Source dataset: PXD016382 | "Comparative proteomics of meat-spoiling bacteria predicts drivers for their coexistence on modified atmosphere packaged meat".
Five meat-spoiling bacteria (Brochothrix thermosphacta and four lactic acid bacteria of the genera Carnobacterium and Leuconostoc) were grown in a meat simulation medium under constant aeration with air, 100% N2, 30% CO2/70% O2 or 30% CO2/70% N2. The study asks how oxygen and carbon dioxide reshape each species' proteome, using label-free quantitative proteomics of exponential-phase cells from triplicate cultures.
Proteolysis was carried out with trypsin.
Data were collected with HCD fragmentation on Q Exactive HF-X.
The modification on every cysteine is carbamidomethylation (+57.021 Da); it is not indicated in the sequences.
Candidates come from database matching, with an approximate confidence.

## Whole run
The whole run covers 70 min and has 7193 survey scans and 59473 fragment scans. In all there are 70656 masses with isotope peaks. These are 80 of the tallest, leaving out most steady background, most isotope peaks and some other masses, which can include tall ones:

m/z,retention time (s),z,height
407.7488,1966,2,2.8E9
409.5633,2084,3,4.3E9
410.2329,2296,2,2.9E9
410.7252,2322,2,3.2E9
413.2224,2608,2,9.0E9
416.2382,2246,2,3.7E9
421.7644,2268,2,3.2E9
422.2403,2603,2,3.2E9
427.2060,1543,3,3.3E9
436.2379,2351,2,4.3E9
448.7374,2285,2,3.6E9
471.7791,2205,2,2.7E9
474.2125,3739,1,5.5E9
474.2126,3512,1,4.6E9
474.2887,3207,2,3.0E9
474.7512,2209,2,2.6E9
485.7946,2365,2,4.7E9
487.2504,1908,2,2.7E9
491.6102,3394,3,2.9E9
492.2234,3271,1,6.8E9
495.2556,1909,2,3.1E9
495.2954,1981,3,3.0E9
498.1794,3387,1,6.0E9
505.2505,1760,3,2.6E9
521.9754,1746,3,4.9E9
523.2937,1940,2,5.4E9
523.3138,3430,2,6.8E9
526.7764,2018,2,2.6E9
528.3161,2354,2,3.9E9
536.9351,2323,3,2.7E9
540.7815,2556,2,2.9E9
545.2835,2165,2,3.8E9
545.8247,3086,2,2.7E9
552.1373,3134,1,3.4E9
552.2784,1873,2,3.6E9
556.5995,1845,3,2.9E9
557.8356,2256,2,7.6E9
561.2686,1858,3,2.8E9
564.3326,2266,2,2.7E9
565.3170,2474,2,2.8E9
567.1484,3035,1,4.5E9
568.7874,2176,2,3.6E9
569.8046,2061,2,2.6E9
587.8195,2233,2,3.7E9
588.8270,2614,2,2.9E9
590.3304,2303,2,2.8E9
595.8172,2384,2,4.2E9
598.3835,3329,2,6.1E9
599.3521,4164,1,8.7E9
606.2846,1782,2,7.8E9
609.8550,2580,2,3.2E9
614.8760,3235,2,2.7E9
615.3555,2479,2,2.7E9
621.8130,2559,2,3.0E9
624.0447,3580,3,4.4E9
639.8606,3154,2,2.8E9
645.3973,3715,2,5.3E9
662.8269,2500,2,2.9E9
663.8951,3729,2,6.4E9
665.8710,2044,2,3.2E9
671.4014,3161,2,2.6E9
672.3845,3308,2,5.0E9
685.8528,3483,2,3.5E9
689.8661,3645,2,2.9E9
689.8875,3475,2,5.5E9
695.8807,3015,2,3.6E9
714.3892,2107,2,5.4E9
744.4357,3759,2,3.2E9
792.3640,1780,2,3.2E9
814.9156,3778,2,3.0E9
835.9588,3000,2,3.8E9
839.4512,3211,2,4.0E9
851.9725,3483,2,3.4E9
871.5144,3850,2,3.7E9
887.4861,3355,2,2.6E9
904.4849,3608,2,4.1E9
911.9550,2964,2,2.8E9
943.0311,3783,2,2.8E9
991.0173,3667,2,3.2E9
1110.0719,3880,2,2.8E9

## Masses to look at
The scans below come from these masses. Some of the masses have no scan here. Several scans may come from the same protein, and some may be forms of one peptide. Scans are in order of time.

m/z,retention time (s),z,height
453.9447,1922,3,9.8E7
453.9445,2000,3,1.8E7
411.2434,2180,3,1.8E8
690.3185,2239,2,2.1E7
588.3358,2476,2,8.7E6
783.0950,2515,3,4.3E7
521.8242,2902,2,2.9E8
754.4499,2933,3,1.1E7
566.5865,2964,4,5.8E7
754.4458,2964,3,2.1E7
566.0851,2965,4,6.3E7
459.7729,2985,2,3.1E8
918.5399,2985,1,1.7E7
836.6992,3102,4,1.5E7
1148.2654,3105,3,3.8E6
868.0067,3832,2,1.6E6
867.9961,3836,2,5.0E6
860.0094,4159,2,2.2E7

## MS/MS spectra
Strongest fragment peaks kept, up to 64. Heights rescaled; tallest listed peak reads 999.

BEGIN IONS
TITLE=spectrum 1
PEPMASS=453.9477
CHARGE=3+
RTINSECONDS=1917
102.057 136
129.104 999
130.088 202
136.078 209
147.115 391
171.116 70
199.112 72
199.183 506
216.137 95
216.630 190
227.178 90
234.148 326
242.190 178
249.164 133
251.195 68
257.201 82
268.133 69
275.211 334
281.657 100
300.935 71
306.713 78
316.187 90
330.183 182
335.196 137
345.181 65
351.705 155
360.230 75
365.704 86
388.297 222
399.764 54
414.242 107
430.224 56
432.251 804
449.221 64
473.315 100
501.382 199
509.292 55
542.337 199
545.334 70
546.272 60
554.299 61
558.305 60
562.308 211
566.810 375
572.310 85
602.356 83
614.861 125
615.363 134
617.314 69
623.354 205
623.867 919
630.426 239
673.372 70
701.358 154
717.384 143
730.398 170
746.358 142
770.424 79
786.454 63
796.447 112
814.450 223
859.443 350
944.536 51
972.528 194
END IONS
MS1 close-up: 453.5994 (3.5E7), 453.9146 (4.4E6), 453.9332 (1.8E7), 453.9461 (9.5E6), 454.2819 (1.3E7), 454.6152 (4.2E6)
Rank 1: IYREPAEIIKK
Certainty: 90%
Close rivals: none close
Peak assignments: 102.06: E immonium; 129.10: y1-H2O; 130.09: y1-NH3; 136.08: Y immonium; 147.12: y1; 242.19: int(IK); 249.16: a2; 251.20: y4(2+); 257.20: y2-H2O; 275.21: y2; 281.66: b4(2+); 306.71: y5-H2O(2+); 330.18: b5(2+); 365.70: b6(2+); 388.30: y3; 399.76: y7(2+); 430.22: b7(2+); 449.22: int(YRE); 501.38: y4; 542.34: y9(2+); 546.27: int(YREP); 562.31: b4; 614.86: y10-H2O(2+); 615.36: y10-NH3(2+); 623.87: y10(2+); 630.43: y5; 730.40: b6; 859.44: b7; 944.54: a8; 972.53: b8
Probable second peptide in the scan: LIDRNTTIPTSK (3+), giving 227.18: b2; 234.15: y2; 335.20: y3; 432.25: y4; 545.33: y5; 814.45: b7

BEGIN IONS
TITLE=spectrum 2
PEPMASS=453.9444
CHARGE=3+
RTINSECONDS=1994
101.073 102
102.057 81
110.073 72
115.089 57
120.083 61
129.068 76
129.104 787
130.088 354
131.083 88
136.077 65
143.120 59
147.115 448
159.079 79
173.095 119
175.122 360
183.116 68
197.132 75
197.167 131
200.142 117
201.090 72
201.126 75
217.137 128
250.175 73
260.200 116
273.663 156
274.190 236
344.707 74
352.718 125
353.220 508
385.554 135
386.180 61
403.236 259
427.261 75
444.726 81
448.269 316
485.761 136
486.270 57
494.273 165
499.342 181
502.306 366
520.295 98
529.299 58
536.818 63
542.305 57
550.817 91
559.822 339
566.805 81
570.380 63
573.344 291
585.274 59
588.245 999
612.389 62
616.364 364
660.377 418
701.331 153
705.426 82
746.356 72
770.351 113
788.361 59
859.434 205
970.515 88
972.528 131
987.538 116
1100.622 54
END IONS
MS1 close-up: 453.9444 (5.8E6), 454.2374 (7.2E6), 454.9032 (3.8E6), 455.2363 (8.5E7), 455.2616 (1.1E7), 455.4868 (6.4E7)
Rank 1: KIYREPAEIIK
Certainty: 99%
Close rivals: none close
Peak assignments: 102.06: E immonium; 129.10: y1-H2O; 130.09: y1-NH3; 136.08: Y immonium; 147.12: y1; 260.20: y2; 427.26: int(AEII); 448.27: p-NH3(3+); 485.76: b8-NH3(2+); 494.27: b8(2+); 542.31: b9-NH3(2+); 550.82: b9(2+); 559.82: y9(2+); 616.36: y10(2+); 970.52: b8-NH3; 987.54: b8; 1100.62: b9
Probable second peptide in the scan: RNDSDISAVEVR (3+), giving 175.12: y1; 274.19: y2; 403.24: y3; 502.31: y4; 573.34: y5; 588.25: b5; 660.38: y6; 701.33: b6; 788.36: b7

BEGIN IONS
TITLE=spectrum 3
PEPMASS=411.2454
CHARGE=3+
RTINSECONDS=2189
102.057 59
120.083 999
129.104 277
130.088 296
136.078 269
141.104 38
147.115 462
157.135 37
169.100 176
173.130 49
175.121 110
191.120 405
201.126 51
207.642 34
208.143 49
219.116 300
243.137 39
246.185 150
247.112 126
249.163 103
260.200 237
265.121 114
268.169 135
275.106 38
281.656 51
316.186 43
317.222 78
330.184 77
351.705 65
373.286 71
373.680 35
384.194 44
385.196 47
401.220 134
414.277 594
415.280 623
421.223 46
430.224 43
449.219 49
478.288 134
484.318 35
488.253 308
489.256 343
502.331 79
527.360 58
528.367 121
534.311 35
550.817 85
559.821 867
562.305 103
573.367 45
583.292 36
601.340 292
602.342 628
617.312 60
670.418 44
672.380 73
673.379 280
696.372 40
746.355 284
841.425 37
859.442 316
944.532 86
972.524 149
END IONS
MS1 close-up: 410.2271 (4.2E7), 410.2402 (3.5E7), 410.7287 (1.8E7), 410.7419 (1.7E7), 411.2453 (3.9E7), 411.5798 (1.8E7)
Compared with scan 2, the neutral mass is about 128.10 Da lighter. Shared peaks include scan 2's y1, y2 and y9(2+). Moved by the same mass, divided by the ion's charge: that scan's b8 to 859.44 (b7 here), b8(2+) to 430.22 (b7(2+) here), b9 to 972.52 (b8 here).
Rank 1: IYREPAEIIK
Certainty: 99%
Close rivals: none close
Peak assignments: 102.06: E immonium; 129.10: y1-H2O; 130.09: y1-NH3; 136.08: Y immonium; 147.12: y1; 249.16: a2; 260.20: y2; 281.66: b4(2+); 330.18: b5(2+); 373.29: y3; 421.22: b7-H2O(2+); 430.22: b7(2+); 449.22: int(YRE); 478.29: y8(2+); 484.32: y4-H2O; 502.33: y4; 534.31: b9-H2O(2+); 550.82: y9-H2O(2+); 559.82: y9(2+); 562.31: b4; 573.37: y5; 670.42: y6; 841.43: b7-H2O; 859.44: b7; 944.53: a8; 972.52: b8
Probable second peptide in the scan: FAISPER (2+), giving 175.12: y1; 219.12: b2; 401.22: y3; 488.25: y4; 601.34: y5; 672.38: y6

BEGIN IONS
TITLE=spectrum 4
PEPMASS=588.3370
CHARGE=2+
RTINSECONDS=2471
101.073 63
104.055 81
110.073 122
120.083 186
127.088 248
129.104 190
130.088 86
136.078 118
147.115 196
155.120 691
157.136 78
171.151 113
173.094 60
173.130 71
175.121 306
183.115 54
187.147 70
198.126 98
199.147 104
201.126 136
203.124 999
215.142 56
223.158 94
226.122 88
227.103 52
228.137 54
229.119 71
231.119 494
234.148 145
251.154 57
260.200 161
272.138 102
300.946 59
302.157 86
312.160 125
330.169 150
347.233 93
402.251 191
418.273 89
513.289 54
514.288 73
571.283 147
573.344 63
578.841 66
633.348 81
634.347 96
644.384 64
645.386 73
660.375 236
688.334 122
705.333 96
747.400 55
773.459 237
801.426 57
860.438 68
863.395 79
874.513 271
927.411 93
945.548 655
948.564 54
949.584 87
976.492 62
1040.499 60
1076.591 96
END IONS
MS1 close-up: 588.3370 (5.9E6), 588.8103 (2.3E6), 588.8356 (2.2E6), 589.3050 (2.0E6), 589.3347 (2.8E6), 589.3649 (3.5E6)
Rank 1: VMATLNQALSK
Certainty: 99%
Close rivals: none close
Peak assignments: 101.07: Q immonium; 104.06: M immonium; 129.10: y1-H2O; 130.09: y1-NH3; 147.12: y1; 173.09: int(AT); 173.13: int(LS-CO); 183.12: int(LS-H2O); 187.15: int(TL-CO); 201.13: int(LS); 203.12: a2; 215.14: int(TL); 228.14: int(LN); 231.12: b2; 234.15: y2; 302.16: b3; 347.23: y3; 418.27: y4; 660.38: y6; 773.46: y7; 874.51: y8; 945.55: y9; 1076.59: y10

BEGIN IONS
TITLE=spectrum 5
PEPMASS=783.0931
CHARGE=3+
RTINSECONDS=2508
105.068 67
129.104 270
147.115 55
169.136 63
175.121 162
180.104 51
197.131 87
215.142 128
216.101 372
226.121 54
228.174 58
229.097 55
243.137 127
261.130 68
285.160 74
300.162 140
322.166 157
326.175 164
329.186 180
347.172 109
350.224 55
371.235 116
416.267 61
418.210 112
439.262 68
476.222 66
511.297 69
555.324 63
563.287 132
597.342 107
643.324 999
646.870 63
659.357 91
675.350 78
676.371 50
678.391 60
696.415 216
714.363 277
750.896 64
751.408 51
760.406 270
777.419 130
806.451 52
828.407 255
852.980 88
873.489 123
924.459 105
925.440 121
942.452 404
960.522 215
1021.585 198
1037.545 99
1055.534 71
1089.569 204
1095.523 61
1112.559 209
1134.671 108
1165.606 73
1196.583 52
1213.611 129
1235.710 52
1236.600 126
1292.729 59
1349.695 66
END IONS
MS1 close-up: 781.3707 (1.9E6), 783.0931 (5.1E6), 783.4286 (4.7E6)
Rank 1: VKTAGPAAPVEITGLNNAPQAGDR
Certainty: 99%
Close rivals: none close
Peak assignments: 169.14: int(PV-CO); 175.12: y1; 197.13: int(PV); 215.14: int(IT); 226.12: int(PQ); 228.17: b2; 229.10: int(NN); 243.14: int(EI); 285.16: int(GLN); 322.17: y6(2+); 326.18: int(PVE); 347.17: y3; 418.21: y4; 439.26: int(PVEI); 511.30: b11(2+); 643.32: y6; 646.87: b14(2+); 696.42: b8; 714.36: y7; 777.42: p-NH3(3+); 828.41: y8; 852.98: b18(2+); 942.45: y9; 1021.59: b11; 1055.53: y10; 1095.52: y11-NH3; 1112.56: y11; 1134.67: b12; 1196.58: y12-NH3; 1213.61: y12; 1235.71: b13; 1292.73: b14
Probable second peptide in the scan: SQLM(+15.99)ESITNEQLR (2+), giving 216.10: b2; 329.19: b3; 416.27: y3; 476.22: b4; 659.36: y5; 760.41: y6; 873.49: y7; 960.52: y8; 1089.57: y9; 1236.60: y10; 1349.70: y11

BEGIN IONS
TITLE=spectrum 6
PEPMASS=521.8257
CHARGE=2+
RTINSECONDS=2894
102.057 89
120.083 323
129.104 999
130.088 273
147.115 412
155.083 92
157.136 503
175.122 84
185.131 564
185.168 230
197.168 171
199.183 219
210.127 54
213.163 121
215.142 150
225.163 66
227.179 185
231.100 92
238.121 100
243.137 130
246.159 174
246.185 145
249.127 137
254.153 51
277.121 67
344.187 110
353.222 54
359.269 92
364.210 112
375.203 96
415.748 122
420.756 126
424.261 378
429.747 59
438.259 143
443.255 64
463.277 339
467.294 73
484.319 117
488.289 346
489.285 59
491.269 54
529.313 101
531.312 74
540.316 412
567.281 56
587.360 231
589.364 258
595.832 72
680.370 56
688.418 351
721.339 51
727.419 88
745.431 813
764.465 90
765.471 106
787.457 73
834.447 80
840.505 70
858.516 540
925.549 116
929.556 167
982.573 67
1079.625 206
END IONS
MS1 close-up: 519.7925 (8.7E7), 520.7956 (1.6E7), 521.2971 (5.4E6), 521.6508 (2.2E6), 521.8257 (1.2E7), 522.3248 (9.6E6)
Rank 1: LALGTVIEAR
Certainty: 50%
Close rivals: LAIGTVIEAR, probability 50%
Peak assignments (first sequence): 102.06: E immonium; 157.14: a2; 175.12: y1; 185.13: b2; 246.16: y2; 364.21: y7-H2O(2+); 375.20: y3; 420.76: y8-H2O(2+); 443.26: int(TVIE); 488.29: y4; 587.36: y5; 727.42: y7-H2O; 745.43: y7; 840.51: y8-H2O; 858.52: y8; 929.56: y9

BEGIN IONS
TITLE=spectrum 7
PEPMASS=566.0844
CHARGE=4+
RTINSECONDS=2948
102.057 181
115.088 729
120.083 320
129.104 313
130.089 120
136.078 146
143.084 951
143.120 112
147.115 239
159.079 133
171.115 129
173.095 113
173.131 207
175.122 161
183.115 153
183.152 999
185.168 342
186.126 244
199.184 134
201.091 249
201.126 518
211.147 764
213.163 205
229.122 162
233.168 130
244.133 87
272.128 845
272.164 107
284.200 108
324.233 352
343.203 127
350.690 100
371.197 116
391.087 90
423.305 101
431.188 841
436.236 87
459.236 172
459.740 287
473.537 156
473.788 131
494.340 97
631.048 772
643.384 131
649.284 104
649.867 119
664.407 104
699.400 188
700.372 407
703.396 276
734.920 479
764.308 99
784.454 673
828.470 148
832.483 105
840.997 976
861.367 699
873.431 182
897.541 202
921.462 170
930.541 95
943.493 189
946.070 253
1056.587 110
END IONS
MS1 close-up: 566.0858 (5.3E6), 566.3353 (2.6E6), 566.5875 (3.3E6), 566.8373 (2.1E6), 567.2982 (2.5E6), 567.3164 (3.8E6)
Rank 1: AAEVPIIVAVNKIDKPAANAEK
Certainty: 99%
Close rivals: none close
Peak assignments: 102.06: E immonium; 115.09: a2; 129.10: y1-H2O; 130.09: y1-NH3; 143.08: b2; 143.12: int(VA-CO); 147.12: y1; 171.12: int(VA); 173.10: int(AE-CO); 183.15: int(PI-CO); 185.17: int(IV-CO); 201.09: int(AE); 201.13: int(EV-CO); 211.15: int(PI); 213.16: int(IV); 229.12: int(EV); 244.13: a3; 272.13: b3; 284.20: int(IVA); 324.23: int(PII); 343.20: a4; 350.69: y7(2+); 371.20: b4; 423.31: int(VPII); 494.34: int(PIIVA); 631.05: y18(3+); 649.87: y12(2+); 699.40: y13(2+); 700.37: y7; 734.92: y14(2+); 784.45: y15(2+); 828.47: y8; 832.48: y16-NH3(2+); 841.00: y16(2+); 897.54: y17(2+); 943.49: y9; 946.07: y18(2+); 1056.59: y10

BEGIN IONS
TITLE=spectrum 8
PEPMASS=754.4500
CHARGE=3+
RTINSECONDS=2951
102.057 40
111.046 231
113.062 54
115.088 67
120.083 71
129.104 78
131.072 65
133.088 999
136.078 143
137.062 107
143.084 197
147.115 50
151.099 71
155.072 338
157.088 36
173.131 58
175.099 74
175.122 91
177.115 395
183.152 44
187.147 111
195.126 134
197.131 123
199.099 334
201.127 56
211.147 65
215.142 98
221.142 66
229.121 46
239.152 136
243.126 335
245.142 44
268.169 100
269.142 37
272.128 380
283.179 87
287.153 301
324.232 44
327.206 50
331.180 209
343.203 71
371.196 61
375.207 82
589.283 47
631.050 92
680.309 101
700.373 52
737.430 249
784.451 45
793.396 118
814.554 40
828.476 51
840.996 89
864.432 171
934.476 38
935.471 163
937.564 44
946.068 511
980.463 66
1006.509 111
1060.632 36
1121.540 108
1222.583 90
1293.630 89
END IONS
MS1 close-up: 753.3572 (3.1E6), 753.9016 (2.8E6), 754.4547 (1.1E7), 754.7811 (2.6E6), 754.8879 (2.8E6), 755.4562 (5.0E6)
Same neutral mass as scan 7, at another charge and at about the same time. Recurring here: that scan's b3, b4, y1, y7, y8, y15(2+), y16(2+) and y18(2+).
Rank 1: AAEVPIIVAVNKIDKPAANAEK
Certainty: 90%
Close rivals: none close
Peak assignments: 102.06: E immonium; 115.09: a2; 129.10: y1-H2O; 143.08: b2; 147.12: y1; 272.13: b3; 343.20: a4; 371.20: b4; 700.37: y7; 784.45: y15(2+); 828.48: y8; 841.00: y16(2+); 946.07: y18(2+)
Probable second peptide in the scan: LTATDAAAINEFDR (2+), giving 175.12: y1; 215.14: b2; 680.31: y5; 793.40: y6; 864.43: y7; 935.47: y8; 1006.51: y9; 1121.54: y10; 1222.58: y11; 1293.63: y12

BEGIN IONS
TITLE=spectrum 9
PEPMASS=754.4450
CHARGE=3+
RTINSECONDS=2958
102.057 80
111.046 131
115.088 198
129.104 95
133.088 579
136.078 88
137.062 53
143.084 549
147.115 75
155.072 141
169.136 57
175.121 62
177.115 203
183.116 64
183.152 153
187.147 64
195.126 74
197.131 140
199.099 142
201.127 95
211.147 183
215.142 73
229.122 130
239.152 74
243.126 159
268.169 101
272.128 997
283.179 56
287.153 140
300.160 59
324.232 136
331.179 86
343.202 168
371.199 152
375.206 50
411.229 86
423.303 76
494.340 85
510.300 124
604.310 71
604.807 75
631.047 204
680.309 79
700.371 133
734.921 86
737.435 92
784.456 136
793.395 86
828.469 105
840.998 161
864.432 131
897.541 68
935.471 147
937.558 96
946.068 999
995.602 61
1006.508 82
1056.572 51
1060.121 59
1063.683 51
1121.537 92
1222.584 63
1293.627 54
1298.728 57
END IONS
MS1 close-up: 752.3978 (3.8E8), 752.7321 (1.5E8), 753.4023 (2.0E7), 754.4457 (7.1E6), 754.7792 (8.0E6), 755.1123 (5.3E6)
Same neutral mass as scan 7, in a different charge state and at about the same time. Recurring here: that scan's y1, y7, y8, y14(2+), y15(2+), y16(2+), y17(2+) and y18(2+).
Rank 1: AAEVPIIVAVNKIDKPAANAEK
Certainty: 99%
Close rivals: none close
Peak assignments: 102.06: E immonium; 115.09: a2; 129.10: y1-H2O; 143.08: b2; 147.12: y1; 169.14: int(VP-CO); 183.15: int(PI-CO); 197.13: int(VP); 201.13: int(EV-CO); 211.15: int(PI); 229.12: int(EV); 272.13: b3; 300.16: int(AEV); 324.23: int(PII); 343.20: a4; 371.20: b4; 423.30: int(VPII); 494.34: int(PIIVA); 700.37: y7; 734.92: y14(2+); 784.46: y15(2+); 828.47: y8; 841.00: y16(2+); 897.54: y17(2+); 937.56: y18-NH3(2+); 946.07: y18(2+); 995.60: y19(2+); 1060.12: y20(2+); 1298.73: y12
Probable second peptide in the scan: LTATDAAAINEFDR (2+), giving 175.12: y1; 215.14: b2; 680.31: y5; 793.40: y6; 864.43: y7; 935.47: y8; 1006.51: y9; 1121.54: y10; 1222.58: y11; 1293.63: y12

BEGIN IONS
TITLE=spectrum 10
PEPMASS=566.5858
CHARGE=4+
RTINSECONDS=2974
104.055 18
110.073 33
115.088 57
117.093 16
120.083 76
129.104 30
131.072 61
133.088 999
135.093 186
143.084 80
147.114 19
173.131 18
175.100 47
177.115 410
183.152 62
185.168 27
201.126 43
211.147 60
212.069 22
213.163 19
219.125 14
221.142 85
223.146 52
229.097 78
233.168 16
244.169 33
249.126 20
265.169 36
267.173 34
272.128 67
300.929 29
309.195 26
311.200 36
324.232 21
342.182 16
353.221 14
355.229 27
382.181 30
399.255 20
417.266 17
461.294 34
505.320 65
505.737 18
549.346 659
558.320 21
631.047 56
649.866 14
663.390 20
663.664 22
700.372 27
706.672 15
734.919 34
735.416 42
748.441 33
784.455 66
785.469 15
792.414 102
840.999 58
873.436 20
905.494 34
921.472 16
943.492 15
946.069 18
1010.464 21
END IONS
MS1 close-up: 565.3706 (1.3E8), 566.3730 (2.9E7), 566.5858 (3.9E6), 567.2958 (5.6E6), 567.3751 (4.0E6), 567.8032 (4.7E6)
Rank 1: AAEVPIIVAVNKIDKPAANAEK selected as M+2
Certainty: 90%
Close rivals: none close
Peak assignments: 115.09: a2; 129.10: y1-H2O; 143.08: b2; 147.11: y1; 272.13: b3; 631.05: y18(3+); 649.87: y12(2+); 700.37: y7; 734.92: y14(2+); 735.42: y14(2+) isotope; 784.46: y15(2+); 841.00: y16(2+); 943.49: y9; 946.07: y18(2+)

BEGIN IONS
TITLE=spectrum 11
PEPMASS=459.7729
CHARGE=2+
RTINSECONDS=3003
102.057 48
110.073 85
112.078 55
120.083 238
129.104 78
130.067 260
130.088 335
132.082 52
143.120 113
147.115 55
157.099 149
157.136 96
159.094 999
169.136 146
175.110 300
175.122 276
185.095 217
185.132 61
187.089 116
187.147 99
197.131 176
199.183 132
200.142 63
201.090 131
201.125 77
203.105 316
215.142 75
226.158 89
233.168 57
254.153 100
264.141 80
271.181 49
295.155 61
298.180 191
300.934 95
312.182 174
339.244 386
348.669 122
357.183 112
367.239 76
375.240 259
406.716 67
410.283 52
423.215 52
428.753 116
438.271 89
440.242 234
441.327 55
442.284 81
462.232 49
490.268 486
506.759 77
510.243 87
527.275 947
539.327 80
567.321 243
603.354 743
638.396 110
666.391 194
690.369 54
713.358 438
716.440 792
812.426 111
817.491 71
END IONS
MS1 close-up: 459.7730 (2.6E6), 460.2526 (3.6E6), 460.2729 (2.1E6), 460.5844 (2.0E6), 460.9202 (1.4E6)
Rank 1: TTLLDSLR
Certainty: 99%
Close rivals: none close
Peak assignments: 175.11: a2; 175.12: y1; 185.10: b2-H2O; 203.11: b2; 271.18: y2-NH3; 298.18: b3-H2O; 375.24: y3; 490.27: y4; 603.35: y5; 716.44: y6; 817.49: y7

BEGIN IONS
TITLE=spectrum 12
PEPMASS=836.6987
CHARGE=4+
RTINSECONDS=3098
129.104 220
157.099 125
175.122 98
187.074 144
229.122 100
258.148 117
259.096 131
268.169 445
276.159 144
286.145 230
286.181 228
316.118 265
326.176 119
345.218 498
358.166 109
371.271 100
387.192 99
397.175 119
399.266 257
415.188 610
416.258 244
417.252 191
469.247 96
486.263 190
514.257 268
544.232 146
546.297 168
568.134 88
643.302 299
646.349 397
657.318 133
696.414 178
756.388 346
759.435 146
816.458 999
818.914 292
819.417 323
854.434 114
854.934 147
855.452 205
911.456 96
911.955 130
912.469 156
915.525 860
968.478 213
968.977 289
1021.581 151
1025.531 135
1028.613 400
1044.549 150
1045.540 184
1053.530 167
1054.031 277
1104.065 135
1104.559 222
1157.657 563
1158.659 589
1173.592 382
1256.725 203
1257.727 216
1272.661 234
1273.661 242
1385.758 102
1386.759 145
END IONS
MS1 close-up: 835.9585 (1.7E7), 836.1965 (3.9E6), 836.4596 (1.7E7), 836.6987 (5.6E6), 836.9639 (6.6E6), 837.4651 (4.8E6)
Rank 1: VKTAGPAAPVEITGLNNAPQAGDRFVVFEDEK selected as M+3
Certainty: 90%
Close rivals: none close
Peak assignments: 129.10: y1-H2O; 258.15: y2-H2O; 276.16: y2; 696.41: b8; 818.91: y14(2+); 819.42: y14(2+) isotope; 854.43: y15(2+); 854.93: y15(2+) isotope; 911.46: y16(2+); 911.96: y16(2+) isotope; 968.48: y17(2+); 968.98: y17(2+) isotope; 1021.58: b11; 1053.53: y19(2+); 1054.03: y19(2+) isotope; 1104.07: y20(2+); 1104.56: y20(2+) isotope

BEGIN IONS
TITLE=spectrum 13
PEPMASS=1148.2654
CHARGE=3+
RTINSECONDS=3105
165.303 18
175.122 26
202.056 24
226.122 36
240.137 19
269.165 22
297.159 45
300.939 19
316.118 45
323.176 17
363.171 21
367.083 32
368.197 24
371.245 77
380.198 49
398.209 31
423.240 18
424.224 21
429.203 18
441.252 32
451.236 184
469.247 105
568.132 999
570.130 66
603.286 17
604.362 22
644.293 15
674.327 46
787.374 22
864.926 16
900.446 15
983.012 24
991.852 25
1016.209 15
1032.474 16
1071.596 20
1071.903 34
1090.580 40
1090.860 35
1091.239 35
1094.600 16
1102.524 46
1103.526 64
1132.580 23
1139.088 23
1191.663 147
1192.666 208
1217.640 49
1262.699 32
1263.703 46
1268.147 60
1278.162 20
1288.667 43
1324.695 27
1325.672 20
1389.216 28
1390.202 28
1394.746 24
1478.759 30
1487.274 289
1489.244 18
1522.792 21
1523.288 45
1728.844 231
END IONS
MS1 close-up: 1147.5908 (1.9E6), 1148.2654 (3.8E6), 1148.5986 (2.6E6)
Rank 1: TAGPAAPVEITGLNNAPQAGDRFVVFEDEKTAR selected as M+1
Certainty: 60%
Close rivals: none close
Peak assignments: 175.12: y1; 226.12: int(AGP); 240.14: int(PAA); 297.16: int(APQ); 368.20: int(APQA); 380.20: b5-H2O; 398.21: b5; 441.25: a6; 451.24: b6-H2O; 469.25: b6; 983.01: y17(2+); 1132.58: y20(2+); 1268.15: y23(2+); 1324.70: y24(2+); 1389.22: y25(2+); 1478.76: y27-NH3(2+); 1487.27: y27(2+); 1522.79: y28(2+); 1523.29: y28(2+) isotope

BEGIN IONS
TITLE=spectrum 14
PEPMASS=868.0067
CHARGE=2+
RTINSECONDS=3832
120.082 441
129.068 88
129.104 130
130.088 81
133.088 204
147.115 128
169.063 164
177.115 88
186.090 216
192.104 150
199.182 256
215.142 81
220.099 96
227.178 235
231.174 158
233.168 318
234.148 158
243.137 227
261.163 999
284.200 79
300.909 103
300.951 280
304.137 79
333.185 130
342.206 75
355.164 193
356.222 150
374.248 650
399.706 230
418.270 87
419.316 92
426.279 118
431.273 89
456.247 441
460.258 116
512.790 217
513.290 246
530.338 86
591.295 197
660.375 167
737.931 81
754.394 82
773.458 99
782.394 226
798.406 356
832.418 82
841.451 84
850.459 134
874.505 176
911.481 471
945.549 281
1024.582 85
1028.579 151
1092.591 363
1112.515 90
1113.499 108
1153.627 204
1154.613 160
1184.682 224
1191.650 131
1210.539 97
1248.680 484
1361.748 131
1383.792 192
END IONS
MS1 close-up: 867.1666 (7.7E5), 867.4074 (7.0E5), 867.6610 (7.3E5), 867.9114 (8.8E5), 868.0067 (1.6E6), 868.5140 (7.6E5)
Compared with scan 4, this peptide measures about 559.34 Da heavier. Shared peaks include scan 4's y1, y2, y4, y6, y7, y8 and y9.
Rank 1: LFLLGVM(+15.99)ATLNQALSK
Certainty: 99%
Close rivals: none close
Peak assignments: 120.08: F immonium; 129.10: y1-H2O; 130.09: y1-NH3; 147.12: y1; 233.17: a2; 234.15: y2; 261.16: b2; 284.20: int(LLG); 304.14: int(GVM(+15.99)); 374.25: b3; 418.27: y4; 431.27: int(FLLG); 660.38: y6; 737.93: y14(2+); 773.46: y7; 874.51: y8; 945.55: y9; 1092.59: y10; 1184.68: y12-CH4SO; 1191.65: y11; 1248.68: y12; 1361.75: y13

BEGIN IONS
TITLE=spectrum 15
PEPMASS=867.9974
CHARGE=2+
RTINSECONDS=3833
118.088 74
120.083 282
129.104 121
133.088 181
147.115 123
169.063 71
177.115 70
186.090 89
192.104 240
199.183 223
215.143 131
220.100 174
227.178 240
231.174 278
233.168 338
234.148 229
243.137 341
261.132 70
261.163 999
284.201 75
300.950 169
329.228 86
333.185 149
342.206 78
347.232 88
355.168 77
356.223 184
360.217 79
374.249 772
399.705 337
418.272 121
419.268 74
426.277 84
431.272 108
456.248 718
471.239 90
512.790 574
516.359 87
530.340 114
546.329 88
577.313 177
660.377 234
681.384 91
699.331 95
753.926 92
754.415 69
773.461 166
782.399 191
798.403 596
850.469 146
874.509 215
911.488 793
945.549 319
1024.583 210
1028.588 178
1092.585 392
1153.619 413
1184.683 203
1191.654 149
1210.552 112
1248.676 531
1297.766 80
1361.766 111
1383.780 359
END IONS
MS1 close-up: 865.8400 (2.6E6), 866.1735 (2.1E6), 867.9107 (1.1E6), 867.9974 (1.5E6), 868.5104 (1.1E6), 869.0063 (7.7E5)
The same precursor as scan 14 and at about the same time. Recurring here: scan 14's y6, y7, y8, y9, y10, y11, y12 and y13.
Rank 1: LFLLGVM(+15.99)ATLNQALSK
Certainty: 90%
Close rivals: none close
Peak assignments: 120.08: F immonium; 129.10: y1-H2O; 147.12: y1; 233.17: a2; 234.15: y2; 261.16: b2; 284.20: int(LLG); 347.23: y3; 374.25: b3; 418.27: y4; 431.27: int(FLLG); 546.33: y5; 660.38: y6; 681.38: y13(2+); 773.46: y7; 874.51: y8; 945.55: y9; 1028.59: y10-CH4SO; 1092.59: y10; 1184.68: y12-CH4SO; 1191.65: y11; 1248.68: y12; 1297.77: y13-CH4SO; 1361.77: y13

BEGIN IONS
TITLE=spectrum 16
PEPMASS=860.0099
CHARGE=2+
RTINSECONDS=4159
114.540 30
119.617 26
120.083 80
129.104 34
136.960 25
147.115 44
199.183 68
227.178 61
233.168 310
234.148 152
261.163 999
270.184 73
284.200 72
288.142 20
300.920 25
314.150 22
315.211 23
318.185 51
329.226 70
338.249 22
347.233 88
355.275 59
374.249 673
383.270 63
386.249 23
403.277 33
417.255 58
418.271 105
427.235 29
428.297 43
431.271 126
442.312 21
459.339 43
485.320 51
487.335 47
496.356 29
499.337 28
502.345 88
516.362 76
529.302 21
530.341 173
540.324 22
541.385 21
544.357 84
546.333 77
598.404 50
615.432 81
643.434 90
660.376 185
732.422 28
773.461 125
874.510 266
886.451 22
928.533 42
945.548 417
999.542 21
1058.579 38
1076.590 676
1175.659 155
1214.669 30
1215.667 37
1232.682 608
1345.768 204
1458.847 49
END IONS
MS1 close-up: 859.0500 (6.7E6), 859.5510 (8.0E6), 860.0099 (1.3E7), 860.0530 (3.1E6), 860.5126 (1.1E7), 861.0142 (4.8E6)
Compared with scan 15, this peptide measures about 15.97 Da lighter. Recurring here: that scan's y2, y3, y4, y5, y6, y7, y8 and y9. Shifted by that mass: that scan's y10 to 1076.59, y11 to 1175.66, y12 to 1232.68, y13 to 1345.77.
Rank 1: LFLLGVMATLNQALSK
Certainty: 99%
Close rivals: none close
Peak assignments: 120.08: F immonium; 129.10: y1-H2O; 147.12: y1; 199.18: int(LL-CO); 227.18: int(LL); 233.17: a2; 234.15: y2; 261.16: b2; 270.18: int(LGV); 284.20: int(LLG); 288.14: int(GVM); 314.15: int(NQA); 329.23: y3-H2O; 347.23: y3; 374.25: b3; 383.27: int(LLGV); 418.27: y4; 427.24: int(LNQA); 431.27: int(FLLG); 459.34: a4; 487.34: b4; 516.36: a5; 529.30: y5-NH3; 544.36: b5; 546.33: y5; 660.38: y6; 773.46: y7; 874.51: y8; 945.55: y9; 1058.58: y10-H2O; 1076.59: y10; 1175.66: y11; 1214.67: y12-H2O; 1215.67: y12-H2O isotope; 1232.68: y12; 1345.77: y13; 1458.85: y14

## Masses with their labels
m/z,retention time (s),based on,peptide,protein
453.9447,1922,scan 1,IYREPAEIIKK,infB
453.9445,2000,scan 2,KIYREPAEIIK,infB
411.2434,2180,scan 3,IYREPAEIIK,infB
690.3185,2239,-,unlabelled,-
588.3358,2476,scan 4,VMATLNQALSK,infB
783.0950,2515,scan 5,VKTAGPAAPVEITGLNNAPQAGDR,infB
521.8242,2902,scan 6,LALGTVIEAR (I or L uncertain),infB
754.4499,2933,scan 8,AAEVPIIVAVNKIDKPAANAEK,infB
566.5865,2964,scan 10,AAEVPIIVAVNKIDKPAANAEK selected as M+2,infB
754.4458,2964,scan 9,AAEVPIIVAVNKIDKPAANAEK,infB
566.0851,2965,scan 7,AAEVPIIVAVNKIDKPAANAEK,infB
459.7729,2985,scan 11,TTLLDSLR,infB
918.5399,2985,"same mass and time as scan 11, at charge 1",TTLLDSLR,infB
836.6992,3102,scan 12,VKTAGPAAPVEITGLNNAPQAGDRFVVFEDEK selected as M+3,infB
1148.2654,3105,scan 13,TAGPAAPVEITGLNNAPQAGDRFVVFEDEKTAR selected as M+1 (uncertain),"infB, if the peptide is right"
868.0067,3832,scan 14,LFLLGVM(+15.99)ATLNQALSK,infB
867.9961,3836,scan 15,LFLLGVM(+15.99)ATLNQALSK,infB
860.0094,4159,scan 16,LFLLGVMATLNQALSK,infB

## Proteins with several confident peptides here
- Scans 1, 2, 3, 4, 5, 6, 7, 8, 9, 10, 11, 12, 14, 15 and 16: 10 peptides of Translation initiation factor IF-2 (infB, A0A5F0MBC6). These scans cover residues 238-265, 321-328, 404-425, 480-489 and 533-564 of its 804 residues. Scan 13 may belong here too.